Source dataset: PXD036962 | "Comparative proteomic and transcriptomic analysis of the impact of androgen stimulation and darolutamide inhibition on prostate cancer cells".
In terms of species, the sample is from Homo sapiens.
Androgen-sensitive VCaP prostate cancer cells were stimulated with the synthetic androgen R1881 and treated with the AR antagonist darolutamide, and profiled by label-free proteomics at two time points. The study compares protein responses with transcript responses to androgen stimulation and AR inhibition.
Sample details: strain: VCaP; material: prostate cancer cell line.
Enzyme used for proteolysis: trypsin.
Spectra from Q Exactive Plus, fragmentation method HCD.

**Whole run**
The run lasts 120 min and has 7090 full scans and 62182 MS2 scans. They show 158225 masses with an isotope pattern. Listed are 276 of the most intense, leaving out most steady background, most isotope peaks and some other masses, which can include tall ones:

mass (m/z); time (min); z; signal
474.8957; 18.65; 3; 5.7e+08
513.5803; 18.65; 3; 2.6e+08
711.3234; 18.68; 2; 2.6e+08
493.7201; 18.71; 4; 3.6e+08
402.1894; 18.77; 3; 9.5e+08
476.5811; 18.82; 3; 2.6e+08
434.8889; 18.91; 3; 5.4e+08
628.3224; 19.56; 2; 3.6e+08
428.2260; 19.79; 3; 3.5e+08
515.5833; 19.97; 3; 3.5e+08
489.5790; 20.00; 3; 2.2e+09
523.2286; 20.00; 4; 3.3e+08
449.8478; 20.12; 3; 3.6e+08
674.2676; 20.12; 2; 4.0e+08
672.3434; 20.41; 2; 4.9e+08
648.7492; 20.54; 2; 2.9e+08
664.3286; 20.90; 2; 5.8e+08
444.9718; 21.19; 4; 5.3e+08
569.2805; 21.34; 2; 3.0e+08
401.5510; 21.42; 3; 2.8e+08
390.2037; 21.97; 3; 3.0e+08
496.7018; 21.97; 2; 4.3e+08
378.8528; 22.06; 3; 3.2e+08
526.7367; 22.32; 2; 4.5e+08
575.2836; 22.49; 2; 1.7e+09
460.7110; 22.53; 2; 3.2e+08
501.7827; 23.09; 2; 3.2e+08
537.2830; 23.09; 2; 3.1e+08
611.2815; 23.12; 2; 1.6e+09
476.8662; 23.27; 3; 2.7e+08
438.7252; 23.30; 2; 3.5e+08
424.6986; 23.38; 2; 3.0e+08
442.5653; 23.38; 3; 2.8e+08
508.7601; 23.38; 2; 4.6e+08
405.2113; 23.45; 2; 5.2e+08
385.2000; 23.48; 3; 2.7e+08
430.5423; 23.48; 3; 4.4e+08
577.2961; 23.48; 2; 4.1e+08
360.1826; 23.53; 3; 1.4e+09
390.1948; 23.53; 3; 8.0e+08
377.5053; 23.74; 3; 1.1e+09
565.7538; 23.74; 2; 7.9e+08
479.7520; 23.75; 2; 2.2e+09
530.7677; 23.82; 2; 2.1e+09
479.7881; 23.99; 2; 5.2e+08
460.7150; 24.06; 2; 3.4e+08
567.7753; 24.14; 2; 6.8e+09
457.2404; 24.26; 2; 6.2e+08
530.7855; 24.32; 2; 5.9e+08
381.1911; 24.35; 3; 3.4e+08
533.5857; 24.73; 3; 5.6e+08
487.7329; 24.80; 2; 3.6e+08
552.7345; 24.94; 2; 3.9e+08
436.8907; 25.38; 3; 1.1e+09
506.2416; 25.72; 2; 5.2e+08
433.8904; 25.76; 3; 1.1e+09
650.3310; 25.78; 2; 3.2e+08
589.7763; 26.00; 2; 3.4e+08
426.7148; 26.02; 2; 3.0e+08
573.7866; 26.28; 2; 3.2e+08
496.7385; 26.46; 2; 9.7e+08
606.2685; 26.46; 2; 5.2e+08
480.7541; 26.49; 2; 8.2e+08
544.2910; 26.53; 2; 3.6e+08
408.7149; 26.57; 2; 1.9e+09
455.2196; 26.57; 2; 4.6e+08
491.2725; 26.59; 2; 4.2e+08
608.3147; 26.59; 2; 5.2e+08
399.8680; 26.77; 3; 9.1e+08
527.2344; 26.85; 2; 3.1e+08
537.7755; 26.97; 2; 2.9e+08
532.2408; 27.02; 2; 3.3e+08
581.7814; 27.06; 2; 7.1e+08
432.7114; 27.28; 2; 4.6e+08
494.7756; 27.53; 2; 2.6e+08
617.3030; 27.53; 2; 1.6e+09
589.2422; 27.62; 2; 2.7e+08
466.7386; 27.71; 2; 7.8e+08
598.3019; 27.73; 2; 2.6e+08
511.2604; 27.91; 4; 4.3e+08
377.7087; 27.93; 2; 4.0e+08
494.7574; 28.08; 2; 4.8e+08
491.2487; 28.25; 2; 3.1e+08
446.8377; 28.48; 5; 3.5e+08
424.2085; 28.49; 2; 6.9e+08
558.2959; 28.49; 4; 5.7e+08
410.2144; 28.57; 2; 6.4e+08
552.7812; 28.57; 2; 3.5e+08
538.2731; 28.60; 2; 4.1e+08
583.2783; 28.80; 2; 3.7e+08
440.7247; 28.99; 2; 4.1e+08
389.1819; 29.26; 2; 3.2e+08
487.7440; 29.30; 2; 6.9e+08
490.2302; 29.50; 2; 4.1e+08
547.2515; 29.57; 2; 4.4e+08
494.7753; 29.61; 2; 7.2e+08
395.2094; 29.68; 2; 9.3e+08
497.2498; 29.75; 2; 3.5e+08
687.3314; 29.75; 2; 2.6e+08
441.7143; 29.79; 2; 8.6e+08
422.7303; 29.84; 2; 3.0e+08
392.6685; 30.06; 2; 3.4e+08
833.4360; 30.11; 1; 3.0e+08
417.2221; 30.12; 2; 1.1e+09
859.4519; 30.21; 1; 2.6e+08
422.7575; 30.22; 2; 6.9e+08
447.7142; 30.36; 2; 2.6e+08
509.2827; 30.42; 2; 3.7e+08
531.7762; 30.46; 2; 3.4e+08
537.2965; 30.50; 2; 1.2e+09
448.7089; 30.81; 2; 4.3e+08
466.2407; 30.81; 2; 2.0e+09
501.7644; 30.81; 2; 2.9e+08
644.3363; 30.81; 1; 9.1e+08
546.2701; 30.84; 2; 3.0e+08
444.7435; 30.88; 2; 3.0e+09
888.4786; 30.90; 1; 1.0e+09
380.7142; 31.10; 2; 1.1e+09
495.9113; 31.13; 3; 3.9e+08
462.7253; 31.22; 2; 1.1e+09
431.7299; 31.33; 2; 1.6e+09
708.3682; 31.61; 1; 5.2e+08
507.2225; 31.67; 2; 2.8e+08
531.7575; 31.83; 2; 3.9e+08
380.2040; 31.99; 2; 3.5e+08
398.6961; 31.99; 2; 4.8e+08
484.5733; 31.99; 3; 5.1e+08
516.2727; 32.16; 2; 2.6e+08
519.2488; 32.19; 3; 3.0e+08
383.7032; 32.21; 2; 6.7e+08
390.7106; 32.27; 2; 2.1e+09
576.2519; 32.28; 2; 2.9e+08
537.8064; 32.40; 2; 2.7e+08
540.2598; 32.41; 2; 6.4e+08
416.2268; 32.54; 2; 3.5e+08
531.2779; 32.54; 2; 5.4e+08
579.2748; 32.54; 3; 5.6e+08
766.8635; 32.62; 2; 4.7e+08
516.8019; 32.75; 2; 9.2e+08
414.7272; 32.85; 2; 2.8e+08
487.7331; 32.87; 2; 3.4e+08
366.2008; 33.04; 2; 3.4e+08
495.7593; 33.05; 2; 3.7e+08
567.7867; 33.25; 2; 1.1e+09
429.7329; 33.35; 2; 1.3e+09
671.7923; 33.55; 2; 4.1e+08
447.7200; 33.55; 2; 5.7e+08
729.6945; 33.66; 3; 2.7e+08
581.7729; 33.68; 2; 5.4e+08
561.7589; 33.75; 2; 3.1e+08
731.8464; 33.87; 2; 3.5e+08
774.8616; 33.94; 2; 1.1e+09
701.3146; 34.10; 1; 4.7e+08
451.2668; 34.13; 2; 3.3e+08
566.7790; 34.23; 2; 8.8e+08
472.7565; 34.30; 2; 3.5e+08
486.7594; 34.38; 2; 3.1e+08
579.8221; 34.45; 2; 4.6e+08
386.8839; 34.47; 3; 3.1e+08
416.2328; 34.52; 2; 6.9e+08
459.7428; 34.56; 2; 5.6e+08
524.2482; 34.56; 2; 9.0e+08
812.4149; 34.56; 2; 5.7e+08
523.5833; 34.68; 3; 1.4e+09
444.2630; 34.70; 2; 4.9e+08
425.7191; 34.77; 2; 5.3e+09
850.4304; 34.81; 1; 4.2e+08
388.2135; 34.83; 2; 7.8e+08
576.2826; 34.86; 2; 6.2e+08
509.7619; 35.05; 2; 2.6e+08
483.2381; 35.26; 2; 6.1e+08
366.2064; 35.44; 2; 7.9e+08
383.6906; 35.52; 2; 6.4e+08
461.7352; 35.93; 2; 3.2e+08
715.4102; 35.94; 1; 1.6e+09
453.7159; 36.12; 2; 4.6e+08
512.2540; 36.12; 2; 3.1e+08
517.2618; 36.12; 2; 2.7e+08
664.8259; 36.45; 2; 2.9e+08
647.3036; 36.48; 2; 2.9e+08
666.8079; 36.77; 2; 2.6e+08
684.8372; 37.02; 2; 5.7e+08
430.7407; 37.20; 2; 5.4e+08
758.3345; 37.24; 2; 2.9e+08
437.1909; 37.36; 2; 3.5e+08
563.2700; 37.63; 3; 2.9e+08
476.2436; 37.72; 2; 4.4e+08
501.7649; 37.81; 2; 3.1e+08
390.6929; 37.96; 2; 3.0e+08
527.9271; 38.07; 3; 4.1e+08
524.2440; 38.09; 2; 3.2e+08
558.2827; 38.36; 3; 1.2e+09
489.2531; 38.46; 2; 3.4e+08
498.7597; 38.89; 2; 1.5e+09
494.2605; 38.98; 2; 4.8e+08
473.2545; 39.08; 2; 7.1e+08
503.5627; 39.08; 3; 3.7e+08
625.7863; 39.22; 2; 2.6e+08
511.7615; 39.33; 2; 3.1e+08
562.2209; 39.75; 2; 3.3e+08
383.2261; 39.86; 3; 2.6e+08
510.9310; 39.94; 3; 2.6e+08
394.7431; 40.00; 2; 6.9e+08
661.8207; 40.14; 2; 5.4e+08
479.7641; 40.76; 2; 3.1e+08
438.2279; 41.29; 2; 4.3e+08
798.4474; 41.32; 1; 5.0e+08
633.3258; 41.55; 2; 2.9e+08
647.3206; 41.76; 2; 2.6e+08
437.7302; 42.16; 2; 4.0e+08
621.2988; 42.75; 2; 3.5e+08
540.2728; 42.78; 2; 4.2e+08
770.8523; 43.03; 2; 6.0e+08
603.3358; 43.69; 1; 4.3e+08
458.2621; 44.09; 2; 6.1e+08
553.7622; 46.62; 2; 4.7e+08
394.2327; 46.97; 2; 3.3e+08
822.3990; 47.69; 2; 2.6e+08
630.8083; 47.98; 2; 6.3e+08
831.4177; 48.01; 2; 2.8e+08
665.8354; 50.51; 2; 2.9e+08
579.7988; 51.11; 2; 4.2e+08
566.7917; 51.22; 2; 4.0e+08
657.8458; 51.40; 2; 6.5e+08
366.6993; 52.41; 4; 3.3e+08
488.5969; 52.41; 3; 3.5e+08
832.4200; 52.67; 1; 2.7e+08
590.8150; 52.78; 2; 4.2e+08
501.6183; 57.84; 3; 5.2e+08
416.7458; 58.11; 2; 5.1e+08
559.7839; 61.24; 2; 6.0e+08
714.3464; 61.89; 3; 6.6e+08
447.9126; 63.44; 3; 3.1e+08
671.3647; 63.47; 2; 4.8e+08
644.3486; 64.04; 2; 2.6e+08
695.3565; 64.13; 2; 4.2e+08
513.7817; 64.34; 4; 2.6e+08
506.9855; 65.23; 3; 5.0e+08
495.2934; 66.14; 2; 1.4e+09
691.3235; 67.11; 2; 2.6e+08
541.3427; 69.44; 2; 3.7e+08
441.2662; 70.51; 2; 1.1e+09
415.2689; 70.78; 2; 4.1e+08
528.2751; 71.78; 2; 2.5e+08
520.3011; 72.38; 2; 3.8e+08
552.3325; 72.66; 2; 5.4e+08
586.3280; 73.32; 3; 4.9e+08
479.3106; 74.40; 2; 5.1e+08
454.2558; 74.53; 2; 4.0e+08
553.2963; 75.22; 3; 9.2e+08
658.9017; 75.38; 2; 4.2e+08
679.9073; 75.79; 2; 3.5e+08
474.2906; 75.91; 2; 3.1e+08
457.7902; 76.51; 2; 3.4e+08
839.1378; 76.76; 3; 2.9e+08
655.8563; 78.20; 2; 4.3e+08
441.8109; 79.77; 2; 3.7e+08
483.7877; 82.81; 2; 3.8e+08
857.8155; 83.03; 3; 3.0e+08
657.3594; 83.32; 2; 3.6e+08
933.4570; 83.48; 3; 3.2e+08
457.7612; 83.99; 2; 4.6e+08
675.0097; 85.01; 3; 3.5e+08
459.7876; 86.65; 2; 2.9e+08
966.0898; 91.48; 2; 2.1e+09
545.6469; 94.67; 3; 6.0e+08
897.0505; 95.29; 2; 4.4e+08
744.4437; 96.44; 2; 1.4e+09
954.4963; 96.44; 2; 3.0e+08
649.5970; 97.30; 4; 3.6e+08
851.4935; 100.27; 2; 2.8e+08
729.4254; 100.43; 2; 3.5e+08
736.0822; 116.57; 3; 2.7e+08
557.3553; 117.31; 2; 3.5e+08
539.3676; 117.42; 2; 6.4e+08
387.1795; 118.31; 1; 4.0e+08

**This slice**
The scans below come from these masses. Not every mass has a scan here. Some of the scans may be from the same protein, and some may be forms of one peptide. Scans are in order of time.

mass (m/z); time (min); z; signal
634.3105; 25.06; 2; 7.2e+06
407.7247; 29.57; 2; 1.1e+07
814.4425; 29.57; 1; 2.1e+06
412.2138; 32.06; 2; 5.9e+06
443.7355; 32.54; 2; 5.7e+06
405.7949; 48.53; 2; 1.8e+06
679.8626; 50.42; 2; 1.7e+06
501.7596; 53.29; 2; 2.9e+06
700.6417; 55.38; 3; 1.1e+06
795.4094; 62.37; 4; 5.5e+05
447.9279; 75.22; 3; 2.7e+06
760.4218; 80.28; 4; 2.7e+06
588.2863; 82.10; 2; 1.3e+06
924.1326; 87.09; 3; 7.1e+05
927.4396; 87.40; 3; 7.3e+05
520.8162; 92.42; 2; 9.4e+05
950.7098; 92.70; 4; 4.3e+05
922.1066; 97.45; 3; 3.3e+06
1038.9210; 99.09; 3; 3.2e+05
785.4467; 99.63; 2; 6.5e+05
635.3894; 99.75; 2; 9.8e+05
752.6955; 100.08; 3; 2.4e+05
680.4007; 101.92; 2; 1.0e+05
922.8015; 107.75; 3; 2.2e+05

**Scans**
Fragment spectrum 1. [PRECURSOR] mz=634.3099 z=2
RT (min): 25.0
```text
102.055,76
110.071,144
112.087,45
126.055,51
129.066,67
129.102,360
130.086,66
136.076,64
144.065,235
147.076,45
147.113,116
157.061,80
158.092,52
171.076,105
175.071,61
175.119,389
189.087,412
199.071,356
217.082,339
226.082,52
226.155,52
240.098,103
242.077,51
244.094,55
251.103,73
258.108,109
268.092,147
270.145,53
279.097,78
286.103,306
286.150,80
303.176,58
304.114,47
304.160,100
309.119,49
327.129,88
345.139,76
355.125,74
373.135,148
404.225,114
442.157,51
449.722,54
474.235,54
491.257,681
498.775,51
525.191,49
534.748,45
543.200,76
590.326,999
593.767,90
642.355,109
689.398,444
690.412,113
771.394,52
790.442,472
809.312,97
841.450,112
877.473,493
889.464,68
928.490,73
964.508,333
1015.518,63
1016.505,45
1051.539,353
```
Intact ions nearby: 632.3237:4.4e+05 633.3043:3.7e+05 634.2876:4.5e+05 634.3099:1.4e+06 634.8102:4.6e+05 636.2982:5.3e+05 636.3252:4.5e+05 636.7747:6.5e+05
Assignment: DTSSSTVVSTQR
Estimated probability: 99%
Ions assigned: 112.09 [immonium R-17]; 147.08 [int SS-28]; 157.06 [int SS-18]; 158.09 [y1-17]; 175.07 [int SS]; 175.12 [y1]; 189.09 [a2]; 199.07 [b2-18]; 217.08 [b2]; 286.10 [b3-18]; 286.15 [y2-17]; 303.18 [y2]; 304.11 [b3]; 373.14 [b4-18]; 404.23 [y3]; 474.24 [y4-17]; 491.26 [y4]; 590.33 [y5]; 689.40 [y6]; 790.44 [y7]; 877.47 [y8]; 964.51 [y9]; 1051.54 [y10]

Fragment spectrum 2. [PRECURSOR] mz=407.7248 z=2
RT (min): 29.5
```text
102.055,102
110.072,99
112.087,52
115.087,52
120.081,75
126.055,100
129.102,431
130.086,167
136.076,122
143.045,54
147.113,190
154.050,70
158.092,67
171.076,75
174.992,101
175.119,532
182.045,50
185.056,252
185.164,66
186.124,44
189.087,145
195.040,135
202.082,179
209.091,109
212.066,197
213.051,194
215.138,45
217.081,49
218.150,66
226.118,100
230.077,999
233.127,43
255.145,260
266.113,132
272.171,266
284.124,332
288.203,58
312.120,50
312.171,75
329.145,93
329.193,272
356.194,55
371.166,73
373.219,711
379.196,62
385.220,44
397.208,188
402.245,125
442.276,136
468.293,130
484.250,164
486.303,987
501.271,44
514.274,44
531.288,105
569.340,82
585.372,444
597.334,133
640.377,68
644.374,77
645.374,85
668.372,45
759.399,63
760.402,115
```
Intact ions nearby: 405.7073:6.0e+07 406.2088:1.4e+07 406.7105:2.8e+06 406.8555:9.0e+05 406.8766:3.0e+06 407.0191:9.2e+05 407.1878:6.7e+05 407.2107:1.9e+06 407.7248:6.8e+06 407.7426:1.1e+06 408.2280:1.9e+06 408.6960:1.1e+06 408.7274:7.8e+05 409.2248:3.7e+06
Assignment: DNVITPR
Estimated probability: 99%
Ions assigned: 112.09 [immonium R-17]; 158.09 [y1-17]; 175.12 [y1]; 202.08 [a2]; 212.07 [b2-18]; 213.05 [b2-17]; 215.14 [int IT]; 230.08 [b2]; 255.15 [y2-17]; 272.17 [y2]; 312.12 [b3-17]; 329.15 [b3]; 356.19 [y3-17]; 373.22 [y3]; 468.29 [y4-18]; 486.30 [y4]; 585.37 [y5]

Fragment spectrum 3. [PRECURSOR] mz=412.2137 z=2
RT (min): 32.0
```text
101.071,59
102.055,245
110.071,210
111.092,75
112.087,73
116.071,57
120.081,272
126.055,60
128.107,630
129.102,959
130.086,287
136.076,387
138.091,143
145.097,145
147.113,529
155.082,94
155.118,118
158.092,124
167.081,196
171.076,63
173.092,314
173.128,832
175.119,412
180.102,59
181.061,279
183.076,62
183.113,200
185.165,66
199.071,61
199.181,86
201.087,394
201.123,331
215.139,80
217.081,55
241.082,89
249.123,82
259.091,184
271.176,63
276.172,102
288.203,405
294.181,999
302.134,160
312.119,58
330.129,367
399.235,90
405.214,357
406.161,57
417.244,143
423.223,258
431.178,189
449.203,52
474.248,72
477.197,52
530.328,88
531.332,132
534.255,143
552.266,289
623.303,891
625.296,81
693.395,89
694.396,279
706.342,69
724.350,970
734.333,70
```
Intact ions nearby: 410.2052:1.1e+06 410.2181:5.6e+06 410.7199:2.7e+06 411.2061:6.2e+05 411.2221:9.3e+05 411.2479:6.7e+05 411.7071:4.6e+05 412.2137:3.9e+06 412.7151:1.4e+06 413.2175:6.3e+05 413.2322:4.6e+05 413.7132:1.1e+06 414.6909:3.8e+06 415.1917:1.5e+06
Assignment: VTAEEFK
Estimated probability: 99%
Ions assigned: 102.06 [immonium E]; 120.08 [immonium F]; 129.10 [y1-18]; 130.09 [y1-17]; 145.10 [int TA-28]; 147.11 [y1]; 155.08 [int TA-18]; 173.09 [int TA]; 173.13 [a2]; 183.08 [int AE-18]; 183.11 [b2-18]; 201.09 [int AE]; 201.12 [b2]; 241.08 [int EE-18]; 259.09 [int EE]; 276.17 [y2-18]; 294.18 [y2]; 302.13 [int TAE]; 312.12 [int AEE-18]; 330.13 [int AEE]; 405.21 [y3-18]; 406.16 [int EEF]; 423.22 [y3]; 431.18 [int TAEE]; 477.20 [int AEEF]; 534.26 [y4-18]; 552.27 [y4]; 623.30 [y5]; 706.34 [y6-18]; 724.35 [y6]

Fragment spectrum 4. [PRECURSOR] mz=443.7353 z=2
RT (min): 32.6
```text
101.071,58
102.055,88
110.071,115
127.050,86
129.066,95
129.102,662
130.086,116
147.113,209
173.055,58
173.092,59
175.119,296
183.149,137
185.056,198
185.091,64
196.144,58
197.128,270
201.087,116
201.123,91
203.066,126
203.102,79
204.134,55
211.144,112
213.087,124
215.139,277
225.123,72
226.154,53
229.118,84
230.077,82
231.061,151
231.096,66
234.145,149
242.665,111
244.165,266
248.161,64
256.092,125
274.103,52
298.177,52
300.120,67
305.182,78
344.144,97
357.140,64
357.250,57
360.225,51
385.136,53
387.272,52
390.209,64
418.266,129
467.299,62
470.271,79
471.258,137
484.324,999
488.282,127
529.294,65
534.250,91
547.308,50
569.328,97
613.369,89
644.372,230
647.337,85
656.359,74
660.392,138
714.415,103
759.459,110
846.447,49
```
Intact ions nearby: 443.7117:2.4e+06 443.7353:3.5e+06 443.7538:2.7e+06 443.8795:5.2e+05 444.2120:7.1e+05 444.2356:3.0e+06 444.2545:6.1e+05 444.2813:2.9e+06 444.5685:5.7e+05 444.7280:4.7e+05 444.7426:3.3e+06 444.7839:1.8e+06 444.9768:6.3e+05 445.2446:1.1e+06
Assignment: GDTEPLVR
Estimated probability: 99%
Ions assigned: 102.06 [immonium E]; 173.06 [b2]; 175.12 [y1]; 242.67 [y4(2+)]; 256.09 [b3-18]; 274.10 [b3]; 385.14 [b4-18]; 387.27 [y3]; 467.30 [y4-17]; 484.32 [y4]; 613.37 [y5]; 714.42 [y6]
Further peaks fit a co-eluting peptide: KVLELTGK (2+, m/z 444.28): 147.11 [y1]; 204.13 [y2]; 305.18 [y3]; 418.27 [y4]; 547.31 [y5]; 660.39 [y6]; 759.46 [y7]

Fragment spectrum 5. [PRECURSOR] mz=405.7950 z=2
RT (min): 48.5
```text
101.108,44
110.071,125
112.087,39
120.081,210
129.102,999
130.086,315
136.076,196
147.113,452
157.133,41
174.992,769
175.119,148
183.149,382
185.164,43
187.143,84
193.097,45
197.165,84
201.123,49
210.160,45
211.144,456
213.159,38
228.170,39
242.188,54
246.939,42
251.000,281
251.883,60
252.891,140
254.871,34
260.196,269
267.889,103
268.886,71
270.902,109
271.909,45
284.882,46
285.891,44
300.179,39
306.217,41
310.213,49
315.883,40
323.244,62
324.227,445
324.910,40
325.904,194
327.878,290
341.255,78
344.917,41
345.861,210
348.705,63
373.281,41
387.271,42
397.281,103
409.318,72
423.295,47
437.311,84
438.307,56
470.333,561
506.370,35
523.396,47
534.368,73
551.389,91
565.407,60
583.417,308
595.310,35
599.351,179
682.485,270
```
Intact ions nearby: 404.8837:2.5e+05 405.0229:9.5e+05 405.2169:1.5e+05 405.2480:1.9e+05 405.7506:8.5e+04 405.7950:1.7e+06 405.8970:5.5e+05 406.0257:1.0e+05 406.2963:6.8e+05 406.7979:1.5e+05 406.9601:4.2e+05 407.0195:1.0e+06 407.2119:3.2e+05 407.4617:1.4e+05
Assignment: KVLPLLK
Estimated probability: 99%
Ions assigned: 101.11 [a1]; 129.10 [y1-18]; 130.09 [y1-17]; 147.11 [y1]; 210.16 [b2-18]; 211.14 [b2-17]; 228.17 [b2]; 242.19 [y2-18]; 260.20 [y2]; 310.21 [int VLP]; 323.24 [b3-18]; 324.23 [b3-17]; 341.26 [b3]; 373.28 [y3]; 397.28 [precursor-17(2+)]; 423.30 [int VLPL]; 437.31 [int LPLL]; 438.31 [b4]; 470.33 [y4]; 523.40 [a5]; 534.37 [b5-17]; 551.39 [b5]; 583.42 [y5]; 682.49 [y6]

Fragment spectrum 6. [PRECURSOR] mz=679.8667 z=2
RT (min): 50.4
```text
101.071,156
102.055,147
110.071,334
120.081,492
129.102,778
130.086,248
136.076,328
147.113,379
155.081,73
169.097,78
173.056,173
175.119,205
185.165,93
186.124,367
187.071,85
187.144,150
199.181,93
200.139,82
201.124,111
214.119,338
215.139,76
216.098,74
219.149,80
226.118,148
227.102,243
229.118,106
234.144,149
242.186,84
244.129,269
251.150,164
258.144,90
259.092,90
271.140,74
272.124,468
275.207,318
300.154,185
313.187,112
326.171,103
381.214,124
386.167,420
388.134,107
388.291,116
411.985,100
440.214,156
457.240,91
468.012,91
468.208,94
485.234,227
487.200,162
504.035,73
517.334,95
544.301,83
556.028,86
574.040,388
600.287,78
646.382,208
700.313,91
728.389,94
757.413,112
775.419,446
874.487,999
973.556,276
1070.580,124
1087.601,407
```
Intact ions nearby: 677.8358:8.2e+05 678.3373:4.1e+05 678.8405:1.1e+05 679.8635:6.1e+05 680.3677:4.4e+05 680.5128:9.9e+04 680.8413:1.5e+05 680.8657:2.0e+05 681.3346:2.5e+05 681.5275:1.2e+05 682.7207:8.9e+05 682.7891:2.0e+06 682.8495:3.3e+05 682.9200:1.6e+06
Assignment: DGVNVVEEEIKK
Estimated probability: 90%
Ions assigned: 102.06 [immonium E]; 129.10 [y1-18]; 130.09 [y1-17]; 147.11 [y1]; 173.06 [b2]; 186.12 [int VN-28]; 201.12 [int VE-28]; 214.12 [int VN]; 229.12 [int VE]; 242.19 [int IK]; 244.13 [a3]; 259.09 [int EE]; 271.14 [int GVN]; 272.12 [b3]; 275.21 [y2]; 313.19 [int VNV]; 386.17 [b4]; 388.13 [int EEE]; 388.29 [y3]; 457.24 [a5]; 468.21 [b5-17]; 485.23 [b5]; 487.20 [int VEEE]; 517.33 [y4]; 544.30 [y9(2+)]; 646.38 [y5]; 757.41 [y6-18]; 775.42 [y6]; 874.49 [y7]; 973.56 [y8]; 1070.58 [y9-17]; 1087.60 [y9]

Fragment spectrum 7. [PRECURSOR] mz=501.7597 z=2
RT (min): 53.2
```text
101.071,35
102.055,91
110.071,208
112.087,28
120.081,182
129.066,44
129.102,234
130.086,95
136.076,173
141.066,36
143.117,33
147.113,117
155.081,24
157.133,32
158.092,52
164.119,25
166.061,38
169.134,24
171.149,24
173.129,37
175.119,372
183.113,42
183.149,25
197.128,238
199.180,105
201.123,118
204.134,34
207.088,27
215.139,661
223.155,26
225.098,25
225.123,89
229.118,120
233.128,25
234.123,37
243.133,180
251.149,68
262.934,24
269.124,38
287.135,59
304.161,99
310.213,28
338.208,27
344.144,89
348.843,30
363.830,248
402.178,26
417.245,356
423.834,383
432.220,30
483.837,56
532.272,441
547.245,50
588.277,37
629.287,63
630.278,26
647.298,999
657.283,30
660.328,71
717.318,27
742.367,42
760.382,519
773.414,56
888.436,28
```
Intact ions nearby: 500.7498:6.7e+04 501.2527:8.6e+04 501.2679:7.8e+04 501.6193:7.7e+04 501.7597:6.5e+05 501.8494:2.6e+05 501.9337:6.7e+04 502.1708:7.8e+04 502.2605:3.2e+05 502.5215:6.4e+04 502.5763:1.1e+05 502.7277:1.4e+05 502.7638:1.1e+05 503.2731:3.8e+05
Assignment: ELIDDIER
Estimated probability: 99%
Ions assigned: 102.06 [a1]; 112.09 [immonium R-17]; 158.09 [y1-17]; 175.12 [y1]; 201.12 [int ID-28]; 215.14 [a2]; 225.12 [b2-18]; 229.12 [int ID]; 243.13 [b2]; 287.14 [y2-17]; 304.16 [y2]; 338.21 [b3-18]; 344.14 [int IDD]; 417.25 [y3]; 532.27 [y4]; 629.29 [y5-18]; 630.28 [y5-17]; 647.30 [y5]; 742.37 [y6-18]; 760.38 [y6]

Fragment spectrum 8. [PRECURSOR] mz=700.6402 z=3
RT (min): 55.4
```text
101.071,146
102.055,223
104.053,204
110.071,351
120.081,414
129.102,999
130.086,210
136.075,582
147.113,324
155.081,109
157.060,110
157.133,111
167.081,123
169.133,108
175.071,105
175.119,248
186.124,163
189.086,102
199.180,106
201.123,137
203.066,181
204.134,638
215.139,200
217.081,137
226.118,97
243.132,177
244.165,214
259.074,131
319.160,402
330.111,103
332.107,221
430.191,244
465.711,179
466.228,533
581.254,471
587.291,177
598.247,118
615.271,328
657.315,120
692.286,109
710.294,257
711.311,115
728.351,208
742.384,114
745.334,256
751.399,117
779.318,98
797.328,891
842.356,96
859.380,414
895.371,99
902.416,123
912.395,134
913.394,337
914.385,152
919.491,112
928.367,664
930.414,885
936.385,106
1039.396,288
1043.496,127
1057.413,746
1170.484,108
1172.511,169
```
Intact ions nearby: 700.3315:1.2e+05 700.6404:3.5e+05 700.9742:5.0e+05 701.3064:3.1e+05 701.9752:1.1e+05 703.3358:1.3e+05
Assignment: SDIKGEDNAIEMSEDFDGK
Estimated probability: 99%
Ions assigned: 102.06 [immonium E]; 104.05 [immonium M]; 120.08 [immonium F]; 129.10 [y1-18]; 130.09 [y1-17]; 147.11 [y1]; 175.07 [a2]; 186.12 [y2-18]; 189.09 [int SE-28]; 203.07 [b2]; 204.13 [y2]; 215.14 [int IE-28]; 217.08 [int SE]; 243.13 [int IE]; 319.16 [y3]; 332.11 [int SED]; 430.19 [b8(2+)]; 465.71 [b9(2+)]; 466.23 [y4]; 581.25 [y5]; 692.29 [y6-18]; 710.29 [y6]; 745.33 [b7]; 779.32 [y7-18]; 797.33 [y7]; 842.36 [b8-17]; 859.38 [b8]; 902.42 [a9]; 912.40 [b9-18]; 913.39 [b9-17]; 928.37 [y8]; 930.41 [b9]; 1039.40 [y9-18]; 1043.50 [b10]; 1057.41 [y9]; 1170.48 [y10]

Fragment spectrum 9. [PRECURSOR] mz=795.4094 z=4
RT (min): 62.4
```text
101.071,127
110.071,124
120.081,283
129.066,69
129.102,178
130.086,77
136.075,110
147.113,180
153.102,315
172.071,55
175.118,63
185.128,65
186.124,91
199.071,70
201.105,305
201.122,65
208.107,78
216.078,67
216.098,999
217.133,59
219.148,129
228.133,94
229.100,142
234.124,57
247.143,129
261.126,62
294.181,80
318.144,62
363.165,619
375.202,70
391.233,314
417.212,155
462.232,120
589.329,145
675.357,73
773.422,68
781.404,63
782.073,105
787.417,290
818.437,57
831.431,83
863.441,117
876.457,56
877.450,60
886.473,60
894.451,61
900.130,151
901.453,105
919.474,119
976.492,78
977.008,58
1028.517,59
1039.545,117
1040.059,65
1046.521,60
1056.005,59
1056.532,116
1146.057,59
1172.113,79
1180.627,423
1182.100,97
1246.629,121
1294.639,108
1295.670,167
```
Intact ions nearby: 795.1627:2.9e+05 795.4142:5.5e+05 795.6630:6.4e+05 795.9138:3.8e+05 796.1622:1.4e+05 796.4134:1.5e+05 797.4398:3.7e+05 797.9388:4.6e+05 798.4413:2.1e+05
Assignment: TNFVQPMPGEGLRPSLPTQ[Deamidated]AHTTQPTPFK
Estimated probability: 25%
Not ruled out: TNFVQPMPGEGLRPSLPTQAHTTQPTPFK with an M+1 precursor (10%); TNFVQ[Deamidated]PMPGEGLRPSLPTQAHTTQPTPFK (5%)
Ions assigned under the best match: 101.07 [immonium Q]; 110.07 [immonium H]; 120.08 [immonium F]; 129.10 [y1-18]; 130.09 [y1-17]; 147.11 [y1]; 199.07 [b2-17]; 201.11 [int PM-28]; 201.12 [int SL]; 216.10 [b2]; 219.15 [int FV-28]; 228.13 [int VQ]; 229.10 [int PM]; 247.14 [int FV]; 294.18 [y2]; 363.17 [b3]; 375.20 [int FVQ]; 391.23 [y3]; 462.23 [b4]; 589.33 [y5]; 818.44 [y7]; 831.43 [y23(3+)]; 876.46 [y16(2+)]; 919.47 [y8]; 1039.55 [y19(2+)]; 1056.53 [y9]; 1172.11 [y22-18(2+)]; 1246.63 [y23(2+)]

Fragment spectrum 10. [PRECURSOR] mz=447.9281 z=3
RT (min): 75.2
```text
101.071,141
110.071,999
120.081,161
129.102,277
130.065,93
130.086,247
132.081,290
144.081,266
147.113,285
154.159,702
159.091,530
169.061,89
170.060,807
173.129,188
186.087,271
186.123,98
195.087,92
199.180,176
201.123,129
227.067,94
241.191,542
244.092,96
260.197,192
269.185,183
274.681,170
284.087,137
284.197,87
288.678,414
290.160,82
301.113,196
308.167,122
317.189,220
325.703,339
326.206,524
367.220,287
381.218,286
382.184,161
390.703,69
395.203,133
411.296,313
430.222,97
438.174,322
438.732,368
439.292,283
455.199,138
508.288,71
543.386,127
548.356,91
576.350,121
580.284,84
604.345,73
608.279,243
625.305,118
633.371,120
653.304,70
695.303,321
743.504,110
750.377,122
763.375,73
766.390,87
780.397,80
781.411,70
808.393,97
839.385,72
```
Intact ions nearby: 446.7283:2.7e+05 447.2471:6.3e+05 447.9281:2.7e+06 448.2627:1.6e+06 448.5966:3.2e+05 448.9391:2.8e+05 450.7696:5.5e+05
Assignment: WQFHSIGLILK
Estimated probability: 90%
Ions assigned: 101.07 [immonium Q]; 110.07 [immonium H]; 120.08 [immonium F]; 129.10 [y1-18]; 130.09 [y1-17]; 147.11 [y1]; 159.09 [immonium W]; 260.20 [y2]; 543.39 [y5]; 743.50 [y7]; 839.39 [b7-17]

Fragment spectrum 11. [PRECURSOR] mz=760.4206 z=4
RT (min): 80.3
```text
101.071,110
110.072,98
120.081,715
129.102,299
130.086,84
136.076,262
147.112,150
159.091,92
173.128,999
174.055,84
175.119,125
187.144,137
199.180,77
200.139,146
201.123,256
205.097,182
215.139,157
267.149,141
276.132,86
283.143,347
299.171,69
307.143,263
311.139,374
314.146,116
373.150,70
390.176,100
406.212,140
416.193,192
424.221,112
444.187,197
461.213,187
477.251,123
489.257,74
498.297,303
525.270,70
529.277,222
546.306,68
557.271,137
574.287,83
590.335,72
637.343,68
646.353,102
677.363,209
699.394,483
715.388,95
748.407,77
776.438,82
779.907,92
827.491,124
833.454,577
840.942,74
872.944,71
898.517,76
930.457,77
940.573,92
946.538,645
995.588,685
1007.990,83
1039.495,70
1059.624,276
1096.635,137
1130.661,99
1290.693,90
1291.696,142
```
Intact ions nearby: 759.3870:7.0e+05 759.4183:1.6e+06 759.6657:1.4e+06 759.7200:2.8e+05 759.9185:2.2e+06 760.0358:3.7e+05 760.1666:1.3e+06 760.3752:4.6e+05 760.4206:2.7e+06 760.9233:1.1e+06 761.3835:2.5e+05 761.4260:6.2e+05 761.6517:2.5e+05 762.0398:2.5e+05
Assignment: TLYVGNLSRDVTEALILQLFSQIGPC[Carbamidomethyl]K with an M+3 precursor
Estimated probability: 55%
Ions assigned: 101.07 [immonium Q]; 120.08 [immonium F]; 129.10 [y1-18]; 130.09 [y1-17]; 136.08 [immonium Y]; 147.11 [y1]; 187.14 [a2]; 215.14 [b2]; 299.17 [int QIG]; 307.14 [y2]; 444.19 [y4-17]; 461.21 [y4]; 525.27 [y9(2+)]; 557.27 [y5-17]; 637.34 [y11-17(2+)]; 1290.69 [y11]; 1291.70 [y11+i]

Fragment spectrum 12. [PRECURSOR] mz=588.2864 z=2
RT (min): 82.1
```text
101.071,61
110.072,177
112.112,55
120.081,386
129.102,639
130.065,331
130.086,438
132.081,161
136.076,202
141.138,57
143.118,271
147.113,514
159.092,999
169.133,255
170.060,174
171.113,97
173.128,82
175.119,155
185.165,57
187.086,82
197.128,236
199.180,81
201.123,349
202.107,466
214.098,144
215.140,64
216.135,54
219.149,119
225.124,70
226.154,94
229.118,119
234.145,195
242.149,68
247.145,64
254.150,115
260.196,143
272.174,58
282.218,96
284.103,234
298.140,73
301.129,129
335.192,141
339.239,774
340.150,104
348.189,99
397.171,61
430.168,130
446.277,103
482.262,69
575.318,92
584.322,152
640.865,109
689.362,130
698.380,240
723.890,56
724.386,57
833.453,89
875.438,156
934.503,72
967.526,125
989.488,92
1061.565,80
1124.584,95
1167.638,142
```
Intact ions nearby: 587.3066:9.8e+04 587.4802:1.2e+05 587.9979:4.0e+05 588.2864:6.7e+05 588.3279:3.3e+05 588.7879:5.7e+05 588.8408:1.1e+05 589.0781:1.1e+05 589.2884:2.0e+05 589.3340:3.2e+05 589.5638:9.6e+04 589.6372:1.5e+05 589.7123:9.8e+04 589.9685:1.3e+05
Assignment: WNWNEWLK
Estimated probability: 99%
Ions assigned: 129.10 [y1-18]; 130.09 [y1-17]; 147.11 [y1]; 159.09 [immonium W]; 260.20 [y2]; 284.10 [b2-17]; 301.13 [b2]; 430.17 [int WNE]; 446.28 [y3]; 575.32 [y4]; 689.36 [y5]; 875.44 [y6]; 989.49 [y7]

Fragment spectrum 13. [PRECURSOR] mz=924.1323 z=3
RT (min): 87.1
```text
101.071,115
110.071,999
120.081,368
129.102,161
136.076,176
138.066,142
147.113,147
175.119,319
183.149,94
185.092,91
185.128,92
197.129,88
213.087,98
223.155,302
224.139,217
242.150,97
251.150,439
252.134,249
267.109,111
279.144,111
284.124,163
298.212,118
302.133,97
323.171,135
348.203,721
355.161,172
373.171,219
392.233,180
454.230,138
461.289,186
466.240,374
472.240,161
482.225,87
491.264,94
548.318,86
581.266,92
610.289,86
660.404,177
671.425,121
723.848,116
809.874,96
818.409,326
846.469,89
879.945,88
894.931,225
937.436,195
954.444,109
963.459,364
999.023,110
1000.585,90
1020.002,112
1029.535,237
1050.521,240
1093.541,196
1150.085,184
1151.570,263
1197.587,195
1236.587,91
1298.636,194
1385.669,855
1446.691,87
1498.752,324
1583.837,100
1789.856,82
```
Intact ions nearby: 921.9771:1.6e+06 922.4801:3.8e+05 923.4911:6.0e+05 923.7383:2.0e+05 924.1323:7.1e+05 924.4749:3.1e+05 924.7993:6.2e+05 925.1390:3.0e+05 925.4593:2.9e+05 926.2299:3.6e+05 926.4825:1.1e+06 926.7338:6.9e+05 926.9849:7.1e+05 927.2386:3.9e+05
Assignment: ETAAVIFLHGLGDTGHSW[Dioxidation]ADALSTIR
Estimated probability: 85%
Ions assigned: 110.07 [immonium H]; 120.08 [immonium F]; 175.12 [y1]; 213.09 [b2-18]; 242.15 [int AAV]; 284.12 [b3-18]; 302.13 [b3]; 355.16 [b4-18]; 373.17 [b4]; 454.23 [b5-18]; 472.24 [b5]; 660.40 [y6]; 723.85 [y13(2+)]; 809.87 [y15(2+)]; 846.47 [y8]; 894.93 [y17(2+)]; 954.44 [y18-18(2+)]; 963.46 [y18(2+)]; 1020.00 [y19(2+)]; 1093.54 [y20(2+)]; 1150.09 [y21(2+)]; 1151.57 [y10]; 1298.64 [b25(2+)]; 1446.69 [y13]

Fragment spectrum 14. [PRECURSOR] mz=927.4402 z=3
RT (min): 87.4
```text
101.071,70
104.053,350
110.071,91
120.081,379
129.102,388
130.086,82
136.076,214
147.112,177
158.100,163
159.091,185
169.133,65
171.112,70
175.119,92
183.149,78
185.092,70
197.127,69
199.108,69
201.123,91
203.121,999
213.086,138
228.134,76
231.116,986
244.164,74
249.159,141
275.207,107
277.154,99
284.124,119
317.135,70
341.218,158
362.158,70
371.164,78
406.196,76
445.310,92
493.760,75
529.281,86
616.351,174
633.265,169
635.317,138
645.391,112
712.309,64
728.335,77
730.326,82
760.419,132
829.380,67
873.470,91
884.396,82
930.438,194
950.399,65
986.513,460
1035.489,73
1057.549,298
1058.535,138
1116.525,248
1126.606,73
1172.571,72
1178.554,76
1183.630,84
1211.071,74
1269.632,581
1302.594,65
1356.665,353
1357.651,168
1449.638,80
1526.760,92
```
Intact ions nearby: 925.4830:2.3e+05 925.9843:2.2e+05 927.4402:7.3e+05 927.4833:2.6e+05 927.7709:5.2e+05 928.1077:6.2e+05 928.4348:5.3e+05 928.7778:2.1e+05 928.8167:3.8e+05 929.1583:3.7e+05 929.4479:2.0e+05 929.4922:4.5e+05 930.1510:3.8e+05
Assignment: MVMPSWFDLM[Oxidation]GLSPDAPEDEAGIKK
Estimated probability: 95%
Ions assigned: 104.05 [immonium M]; 120.08 [immonium F]; 129.10 [y1-18]; 130.09 [y1-17]; 147.11 [y1]; 159.09 [immonium W]; 171.11 [int GL]; 185.09 [int PS]; 201.12 [int LS]; 203.12 [a2]; 213.09 [int PD]; 231.12 [b2]; 275.21 [y2]; 284.12 [int PDA]; 362.16 [b3]; 445.31 [y4]; 493.76 [y9(2+)]; 529.28 [y10(2+)]; 633.27 [int PSWFD]; 635.32 [y12(2+)]; 645.39 [y6]; 760.42 [y7]; 986.51 [y9]; 1057.55 [y10]; 1172.57 [y11]; 1269.63 [y12]; 1356.67 [y13]; 1526.76 [y15]

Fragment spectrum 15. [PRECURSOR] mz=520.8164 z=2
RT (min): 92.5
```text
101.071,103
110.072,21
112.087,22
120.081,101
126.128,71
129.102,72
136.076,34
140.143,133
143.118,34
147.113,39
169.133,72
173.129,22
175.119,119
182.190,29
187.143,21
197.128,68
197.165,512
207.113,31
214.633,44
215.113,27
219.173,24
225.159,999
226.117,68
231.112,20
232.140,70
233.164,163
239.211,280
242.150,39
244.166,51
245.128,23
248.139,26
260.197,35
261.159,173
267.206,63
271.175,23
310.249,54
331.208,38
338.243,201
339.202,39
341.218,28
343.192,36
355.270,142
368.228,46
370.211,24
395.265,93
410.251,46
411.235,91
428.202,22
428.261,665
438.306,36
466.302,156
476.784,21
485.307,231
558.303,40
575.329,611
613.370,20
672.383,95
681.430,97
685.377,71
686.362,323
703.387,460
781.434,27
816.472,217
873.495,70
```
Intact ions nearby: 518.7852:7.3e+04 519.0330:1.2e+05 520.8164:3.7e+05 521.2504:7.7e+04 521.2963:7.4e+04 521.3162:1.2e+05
Assignment: not identified

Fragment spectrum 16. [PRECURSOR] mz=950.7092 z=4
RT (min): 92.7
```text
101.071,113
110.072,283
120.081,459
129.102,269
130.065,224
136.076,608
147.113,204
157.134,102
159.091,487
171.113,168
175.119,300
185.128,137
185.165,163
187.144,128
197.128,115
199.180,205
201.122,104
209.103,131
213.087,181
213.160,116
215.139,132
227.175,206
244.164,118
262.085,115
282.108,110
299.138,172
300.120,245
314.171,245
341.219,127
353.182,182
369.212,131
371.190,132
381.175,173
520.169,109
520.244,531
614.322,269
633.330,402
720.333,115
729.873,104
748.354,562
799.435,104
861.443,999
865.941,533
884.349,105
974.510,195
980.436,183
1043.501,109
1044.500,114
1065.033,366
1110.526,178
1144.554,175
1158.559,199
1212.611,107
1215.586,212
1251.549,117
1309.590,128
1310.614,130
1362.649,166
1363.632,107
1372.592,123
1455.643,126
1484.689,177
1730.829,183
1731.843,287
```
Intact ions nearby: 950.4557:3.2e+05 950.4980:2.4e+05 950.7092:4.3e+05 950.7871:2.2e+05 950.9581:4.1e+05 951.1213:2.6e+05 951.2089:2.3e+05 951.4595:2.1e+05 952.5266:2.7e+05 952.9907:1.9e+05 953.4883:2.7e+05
Assignment: AHETWGDSILGM[Oxidation]GLWPDSVPSALFATEDSHLSTVR with an M+1 precursor
Estimated probability: 90%
Ions assigned: 110.07 [immonium H]; 120.08 [immonium F]; 159.09 [immonium W]; 175.12 [y1]; 209.10 [b2]; 262.09 [int GM[Oxidation]G]; 282.11 [int PDS-18]; 300.12 [int PDS]; 369.21 [int PSAL]; 371.19 [int SVPS]; 729.87 [y13-17(2+)]; 799.44 [y7]; 865.94 [y16(2+)]; 884.35 [b8]; 1043.50 [y9]; 1044.50 [y9+i]; 1065.03 [y20(2+)]; 1110.53 [b10]; 1144.55 [y10]; 1215.59 [y11]; 1362.65 [y12]; 1484.69 [b14]

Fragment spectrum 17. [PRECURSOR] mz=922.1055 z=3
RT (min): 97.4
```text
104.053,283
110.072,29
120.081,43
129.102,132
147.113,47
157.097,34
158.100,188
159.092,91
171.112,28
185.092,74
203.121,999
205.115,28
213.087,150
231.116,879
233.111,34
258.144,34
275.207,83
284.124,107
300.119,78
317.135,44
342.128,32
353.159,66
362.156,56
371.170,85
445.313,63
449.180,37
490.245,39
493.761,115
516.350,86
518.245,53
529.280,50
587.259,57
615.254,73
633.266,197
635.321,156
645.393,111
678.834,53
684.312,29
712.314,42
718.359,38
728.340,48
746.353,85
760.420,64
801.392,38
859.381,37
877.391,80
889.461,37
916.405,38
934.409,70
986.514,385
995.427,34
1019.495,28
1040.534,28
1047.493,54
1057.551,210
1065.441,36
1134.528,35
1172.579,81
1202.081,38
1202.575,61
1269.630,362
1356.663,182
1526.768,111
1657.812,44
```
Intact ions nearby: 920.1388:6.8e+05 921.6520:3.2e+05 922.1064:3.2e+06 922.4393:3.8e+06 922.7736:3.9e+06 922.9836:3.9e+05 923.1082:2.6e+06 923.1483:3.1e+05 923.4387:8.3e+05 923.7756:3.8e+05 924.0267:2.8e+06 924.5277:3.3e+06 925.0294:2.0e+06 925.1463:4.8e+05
Against scan 14, the neutral mass is about 16.00 Da lighter. Shared peaks include scan 14's y9(2+), y10, y10(2+), y11, y12, y12(2+), y13 and y15.
Assignment: MVMPSWFDLMGLSPDAPEDEAGIKK
Estimated probability: 99%
Ions assigned: 104.05 [immonium M]; 120.08 [immonium F]; 129.10 [y1-18]; 147.11 [y1]; 157.10 [int PS-28]; 159.09 [immonium W]; 171.11 [int GL]; 185.09 [int PS]; 203.12 [a2]; 213.09 [int PD]; 231.12 [b2]; 258.14 [int GLS]; 275.21 [y2]; 284.12 [int PDA]; 300.12 [int SPD]; 342.13 [int PED]; 353.16 [int PSW-18]; 362.16 [b3]; 371.17 [int PSW]; 445.31 [y4]; 449.18 [int WFD]; 493.76 [y9(2+)]; 516.35 [y5]; 529.28 [y10(2+)]; 633.27 [int PSWFD]; 635.32 [y12(2+)]; 645.39 [y6]; 678.83 [y13(2+)]; 746.35 [int PSWFDL]; 760.42 [y7]; 889.46 [y8]; 986.51 [y9]; 1040.53 [y10-17]; 1057.55 [y10]; 1172.58 [y11]; 1202.08 [y22(2+)]; 1202.58 [y22(2+)+i]; 1269.63 [y12]; 1356.66 [y13]; 1526.77 [y15]; 1657.81 [y16]

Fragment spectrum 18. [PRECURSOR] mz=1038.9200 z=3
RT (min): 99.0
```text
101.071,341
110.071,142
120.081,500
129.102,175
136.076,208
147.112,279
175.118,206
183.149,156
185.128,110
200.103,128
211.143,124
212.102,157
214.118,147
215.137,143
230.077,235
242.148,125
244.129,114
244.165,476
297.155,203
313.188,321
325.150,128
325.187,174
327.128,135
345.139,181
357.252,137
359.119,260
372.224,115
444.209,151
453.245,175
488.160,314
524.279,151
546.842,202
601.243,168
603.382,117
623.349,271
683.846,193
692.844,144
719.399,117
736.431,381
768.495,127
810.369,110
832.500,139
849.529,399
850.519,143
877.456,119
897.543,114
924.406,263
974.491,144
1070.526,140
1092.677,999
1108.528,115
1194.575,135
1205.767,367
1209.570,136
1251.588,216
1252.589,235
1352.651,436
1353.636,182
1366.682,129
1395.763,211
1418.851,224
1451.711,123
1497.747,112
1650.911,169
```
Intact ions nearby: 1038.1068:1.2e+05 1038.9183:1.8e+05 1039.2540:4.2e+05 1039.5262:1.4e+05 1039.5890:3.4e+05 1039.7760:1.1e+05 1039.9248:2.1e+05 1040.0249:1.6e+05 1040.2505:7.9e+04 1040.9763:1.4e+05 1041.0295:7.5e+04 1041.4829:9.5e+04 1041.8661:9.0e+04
Assignment: NDEELN[Deamidated]KLLGGVTIAQGGVLPNIQAVLLPK
Estimated probability: 85%
Ions assigned: 101.07 [immonium Q]; 129.10 [y1-18]; 147.11 [y1]; 214.12 [int GGV]; 230.08 [b2]; 244.17 [y2]; 313.19 [int IAQ]; 325.19 [int LPN]; 357.25 [y3]; 359.12 [b3]; 453.25 [int PNIQ]; 488.16 [b4]; 524.28 [int PNIQA]; 546.84 [y10(2+)]; 601.24 [b5]; 603.38 [y11(2+)]; 623.35 [int PNIQAV]; 683.85 [b13-18(2+)]; 692.84 [b13(2+)]; 768.50 [y7]; 877.46 [b17(2+)]; 1070.53 [b9]; 1092.68 [y10]; 1205.77 [y11]; 1366.68 [b13-18]; 1418.85 [y14]

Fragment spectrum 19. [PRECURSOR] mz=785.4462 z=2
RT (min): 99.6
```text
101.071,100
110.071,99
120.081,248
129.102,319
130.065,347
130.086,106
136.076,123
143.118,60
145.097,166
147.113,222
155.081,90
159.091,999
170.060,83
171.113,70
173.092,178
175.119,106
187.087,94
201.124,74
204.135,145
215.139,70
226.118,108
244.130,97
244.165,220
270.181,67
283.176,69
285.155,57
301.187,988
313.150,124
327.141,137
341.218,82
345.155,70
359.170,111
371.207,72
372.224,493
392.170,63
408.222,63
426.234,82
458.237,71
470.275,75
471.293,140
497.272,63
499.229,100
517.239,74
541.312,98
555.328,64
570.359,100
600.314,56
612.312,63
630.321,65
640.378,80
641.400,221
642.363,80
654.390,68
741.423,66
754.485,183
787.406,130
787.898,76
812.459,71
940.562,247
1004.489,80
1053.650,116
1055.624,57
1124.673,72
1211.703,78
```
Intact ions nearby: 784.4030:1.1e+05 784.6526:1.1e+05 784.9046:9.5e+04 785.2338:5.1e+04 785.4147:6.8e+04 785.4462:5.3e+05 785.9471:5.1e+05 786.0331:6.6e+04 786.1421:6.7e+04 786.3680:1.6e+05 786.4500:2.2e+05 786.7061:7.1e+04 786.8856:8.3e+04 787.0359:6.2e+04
Assignment: TAWSALWLAVVAPGK
Estimated probability: 99%
Ions assigned: 129.10 [y1-18]; 130.09 [y1-17]; 143.12 [int AV-28]; 145.10 [a2]; 147.11 [y1]; 155.08 [b2-18]; 159.09 [immonium W]; 171.11 [int AV]; 173.09 [b2]; 204.14 [y2]; 226.12 [int APG]; 270.18 [int AVV]; 283.18 [y3-18]; 301.19 [y3]; 341.22 [int AVVA]; 345.16 [int AWS]; 359.17 [b3]; 371.21 [int ALW]; 372.22 [y4]; 458.24 [int WSAL]; 470.28 [int WLAV]; 471.29 [y5]; 499.23 [b5-18]; 517.24 [b5]; 570.36 [y6]; 612.31 [b6-18]; 630.32 [b6]; 641.40 [y7]; 754.49 [y8]; 940.56 [y9]; 1053.65 [y10]; 1124.67 [y11]; 1211.70 [y12]

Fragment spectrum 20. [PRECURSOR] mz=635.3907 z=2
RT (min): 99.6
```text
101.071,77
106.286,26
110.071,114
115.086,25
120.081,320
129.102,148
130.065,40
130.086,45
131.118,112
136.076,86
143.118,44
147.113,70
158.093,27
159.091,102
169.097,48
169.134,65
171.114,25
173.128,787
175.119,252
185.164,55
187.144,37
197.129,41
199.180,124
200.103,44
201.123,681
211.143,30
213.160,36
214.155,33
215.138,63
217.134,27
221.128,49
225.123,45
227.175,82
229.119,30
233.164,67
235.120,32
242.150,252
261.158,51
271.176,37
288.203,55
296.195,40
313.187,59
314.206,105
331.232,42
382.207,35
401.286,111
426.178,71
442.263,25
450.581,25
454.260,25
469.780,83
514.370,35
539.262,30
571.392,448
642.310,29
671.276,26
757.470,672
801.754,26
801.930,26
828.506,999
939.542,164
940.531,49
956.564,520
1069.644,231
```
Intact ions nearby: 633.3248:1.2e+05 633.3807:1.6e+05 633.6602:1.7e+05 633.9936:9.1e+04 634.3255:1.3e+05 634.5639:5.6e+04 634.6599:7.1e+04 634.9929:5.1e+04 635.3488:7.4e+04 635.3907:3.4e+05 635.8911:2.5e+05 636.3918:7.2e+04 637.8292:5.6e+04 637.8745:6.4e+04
Assignment: SLLQAWGLILR
Estimated probability: 99%
Ions assigned: 101.07 [immonium Q]; 143.12 [int GL-28]; 158.09 [y1-17]; 159.09 [immonium W]; 171.11 [int GL]; 173.13 [a2]; 175.12 [y1]; 199.18 [int LL-28]; 200.10 [int QA]; 201.12 [b2]; 214.16 [int LQ-28]; 227.18 [int LL]; 242.15 [int LQ]; 271.18 [y2-17]; 288.20 [y2]; 296.20 [b3-18]; 313.19 [int LQA]; 314.21 [b3]; 401.29 [y3]; 442.26 [b4]; 514.37 [y4]; 571.39 [y5]; 757.47 [y6]; 828.51 [y7]; 939.54 [y8-17]; 956.56 [y8]; 1069.64 [y9]

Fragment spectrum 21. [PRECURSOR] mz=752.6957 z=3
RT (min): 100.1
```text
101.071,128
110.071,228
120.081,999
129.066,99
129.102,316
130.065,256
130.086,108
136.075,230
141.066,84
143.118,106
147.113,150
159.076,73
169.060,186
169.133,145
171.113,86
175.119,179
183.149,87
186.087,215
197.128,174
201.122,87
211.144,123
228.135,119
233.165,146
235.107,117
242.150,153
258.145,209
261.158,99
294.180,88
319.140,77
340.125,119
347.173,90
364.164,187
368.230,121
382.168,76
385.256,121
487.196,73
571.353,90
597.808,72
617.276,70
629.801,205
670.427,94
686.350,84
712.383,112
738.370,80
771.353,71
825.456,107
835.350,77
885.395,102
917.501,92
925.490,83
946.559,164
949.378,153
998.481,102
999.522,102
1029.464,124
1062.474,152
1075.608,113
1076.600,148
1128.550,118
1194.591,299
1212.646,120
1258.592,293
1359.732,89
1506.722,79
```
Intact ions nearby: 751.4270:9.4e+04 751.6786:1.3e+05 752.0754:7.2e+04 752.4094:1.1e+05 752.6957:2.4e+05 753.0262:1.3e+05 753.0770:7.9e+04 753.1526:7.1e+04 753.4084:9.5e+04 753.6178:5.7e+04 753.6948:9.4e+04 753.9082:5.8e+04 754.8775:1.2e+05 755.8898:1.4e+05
Assignment: GQGNFFSFLPVLNW[Dioxidation]ASM[Oxidation]HR
Estimated probability: 40%
Ions assigned: 101.07 [immonium Q]; 110.07 [immonium H]; 120.08 [immonium F]; 169.06 [b2-17]; 175.12 [y1]; 186.09 [b2]; 319.14 [int GNF]; 340.13 [b4-17]; 487.20 [b5-17]; 617.28 [y5]; 629.80 [y10(2+)]; 686.35 [y11(2+)]; 771.35 [y6-64]; 835.35 [y6]; 885.40 [b8]; 949.38 [y7]; 998.48 [b9]; 1062.47 [y8]; 1194.59 [b11]; 1258.59 [y10]

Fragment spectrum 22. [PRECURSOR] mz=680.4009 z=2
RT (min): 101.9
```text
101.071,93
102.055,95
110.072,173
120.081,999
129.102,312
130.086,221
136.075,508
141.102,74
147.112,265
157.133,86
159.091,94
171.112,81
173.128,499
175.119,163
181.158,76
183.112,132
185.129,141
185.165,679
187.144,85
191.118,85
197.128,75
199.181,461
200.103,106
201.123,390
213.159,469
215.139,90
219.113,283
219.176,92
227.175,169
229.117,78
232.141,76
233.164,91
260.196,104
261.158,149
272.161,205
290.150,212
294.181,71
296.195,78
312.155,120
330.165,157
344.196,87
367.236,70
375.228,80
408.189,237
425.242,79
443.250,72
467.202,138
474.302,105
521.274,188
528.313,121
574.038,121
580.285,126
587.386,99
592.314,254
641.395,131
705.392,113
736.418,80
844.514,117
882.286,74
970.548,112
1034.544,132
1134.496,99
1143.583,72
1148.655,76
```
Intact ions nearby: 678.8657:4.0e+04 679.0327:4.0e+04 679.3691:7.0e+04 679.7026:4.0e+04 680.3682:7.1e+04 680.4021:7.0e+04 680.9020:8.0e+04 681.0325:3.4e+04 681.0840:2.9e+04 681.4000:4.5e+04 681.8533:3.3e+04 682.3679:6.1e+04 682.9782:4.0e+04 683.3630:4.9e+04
Assignment: LVLSELLAIM[Oxidation]NK
Estimated probability: 99%
Ions assigned: 102.06 [immonium E]; 129.10 [y1-18]; 130.09 [y1-17]; 147.11 [y1]; 185.17 [a2]; 213.16 [b2]; 261.16 [y2]; 312.16 [int LSE-18]; 330.17 [int LSE]; 408.19 [y3]; 443.25 [int LSEL]; 521.27 [y4]; 528.31 [y5-64]; 592.31 [y5]; 641.40 [y6-64]; 705.39 [y6]; 970.55 [y9-64]; 1034.54 [y9]

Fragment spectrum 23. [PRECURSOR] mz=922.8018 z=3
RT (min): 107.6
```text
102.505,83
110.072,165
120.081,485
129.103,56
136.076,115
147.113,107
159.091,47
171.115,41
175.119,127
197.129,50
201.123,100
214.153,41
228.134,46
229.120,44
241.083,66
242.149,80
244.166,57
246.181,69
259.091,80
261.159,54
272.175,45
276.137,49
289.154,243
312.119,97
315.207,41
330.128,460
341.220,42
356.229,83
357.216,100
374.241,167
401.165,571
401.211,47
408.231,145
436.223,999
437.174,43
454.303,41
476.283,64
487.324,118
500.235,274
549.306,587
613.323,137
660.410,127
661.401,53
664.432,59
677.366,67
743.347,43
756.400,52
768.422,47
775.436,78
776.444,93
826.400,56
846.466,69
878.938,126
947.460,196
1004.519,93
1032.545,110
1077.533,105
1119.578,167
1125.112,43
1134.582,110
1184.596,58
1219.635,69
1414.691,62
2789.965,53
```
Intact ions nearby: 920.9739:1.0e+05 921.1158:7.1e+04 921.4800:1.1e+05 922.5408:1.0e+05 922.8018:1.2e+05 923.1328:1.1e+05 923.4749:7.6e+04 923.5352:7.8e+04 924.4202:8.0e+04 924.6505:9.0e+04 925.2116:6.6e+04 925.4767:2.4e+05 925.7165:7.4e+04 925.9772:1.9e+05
Against scan 13, the neutral mass is about 3.99 Da lighter. Recurring here: that scan's y1, y6 and y8.
Assignment: [Formyl]-ETAAVIFLHGLGDTGHSWADALSTIR
Estimated probability: 90%
Ions assigned: 110.07 [immonium H]; 120.08 [immonium F]; 159.09 [immonium W]; 171.12 [int AV]; 175.12 [y1]; 201.12 [int LS]; 228.13 [int GLG]; 241.08 [b2-18]; 242.15 [int AAV]; 259.09 [b2]; 261.16 [int IF]; 312.12 [b3-18]; 330.13 [b3]; 374.24 [int IFL]; 401.17 [b4]; 476.28 [y4]; 500.24 [b5]; 613.32 [b6]; 660.41 [y6]; 775.44 [y7]; 846.47 [y8]; 878.94 [y17(2+)]; 947.46 [y18(2+)]; 1032.55 [y9]; 1077.53 [y20(2+)]; 1119.58 [y10]; 1219.64 [b12-18]; 1414.69 [y13]

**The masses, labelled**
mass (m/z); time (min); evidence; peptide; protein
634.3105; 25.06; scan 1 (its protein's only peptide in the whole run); DTSSSTVVSTQR; TIA1 (rests on one peptide)
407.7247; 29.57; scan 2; DNVITPR; ATP2C1
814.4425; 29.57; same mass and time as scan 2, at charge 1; DNVITPR; ATP2C1
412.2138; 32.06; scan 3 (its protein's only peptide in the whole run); VTAEEFK; FKBP9 (or a close relative) (rests on one peptide)
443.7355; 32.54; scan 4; GDTEPLVR; MDN1
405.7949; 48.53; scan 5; KVLPLLK; RANBP2 (or a close relative)
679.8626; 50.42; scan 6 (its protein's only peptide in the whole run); DGVNVVEEEIKK; BMP2K (rests on one peptide)
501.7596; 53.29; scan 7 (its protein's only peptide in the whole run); ELIDDIER; CYTH3 (rests on one peptide)
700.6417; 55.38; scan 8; SDIKGEDNAIEMSEDFDGK; MDN1
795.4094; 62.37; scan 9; TNFVQPMPGEGLRPSLPTQ[Deamidated]AHTTQPTPFK (only a guess); RANBP2, if the peptide is right
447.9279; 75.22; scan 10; WQFHSIGLILK; RALGAPA1
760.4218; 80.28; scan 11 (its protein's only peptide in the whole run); TLYVGNLSRDVTEALILQLFSQIGPC[Carbamidomethyl]K with an M+3 precursor (uncertain); TIA1, if the peptide is right (rests on one peptide)
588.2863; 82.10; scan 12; WNWNEWLK; PIK3C3
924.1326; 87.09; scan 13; ETAAVIFLHGLGDTGHSW[Dioxidation]ADALSTIR; LYPLA2
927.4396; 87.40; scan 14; MVMPSWFDLM[Oxidation]GLSPDAPEDEAGIKK; LYPLA2
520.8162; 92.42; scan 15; unknown; -
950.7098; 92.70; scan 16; AHETWGDSILGM[Oxidation]GLWPDSVPSALFATEDSHLSTVR with an M+1 precursor; MDN1
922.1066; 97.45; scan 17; MVMPSWFDLMGLSPDAPEDEAGIKK; LYPLA2
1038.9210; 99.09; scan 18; NDEELN[Deamidated]KLLGGVTIAQGGVLPNIQAVLLPK; H2AX (or a close relative)
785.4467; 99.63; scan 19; TAWSALWLAVVAPGK; SUN1
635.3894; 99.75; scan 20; SLLQAWGLILR; MDN1
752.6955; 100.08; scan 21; GQGNFFSFLPVLNW[Dioxidation]ASM[Oxidation]HR (only a guess); SUN1, if the peptide is right
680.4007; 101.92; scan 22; LVLSELLAIM[Oxidation]NK; INTS2
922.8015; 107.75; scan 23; [Formyl]-ETAAVIFLHGLGDTGHSWADALSTIR; LYPLA2

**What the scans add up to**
- Scans 4, 8, 16 and 20: 4 peptides of Midasin (MDN1, Q9NU22). These scans cover residues 866-873, 2421-2455, 2860-2870 and 4718-4736 of its 5596 residues.
- Scans 13, 14, 17 and 23: 2 peptides of Acyl-protein thioesterase 2 (LYPLA2, O95372). These scans cover residues 23-48 and 70-94 of its 231 residues.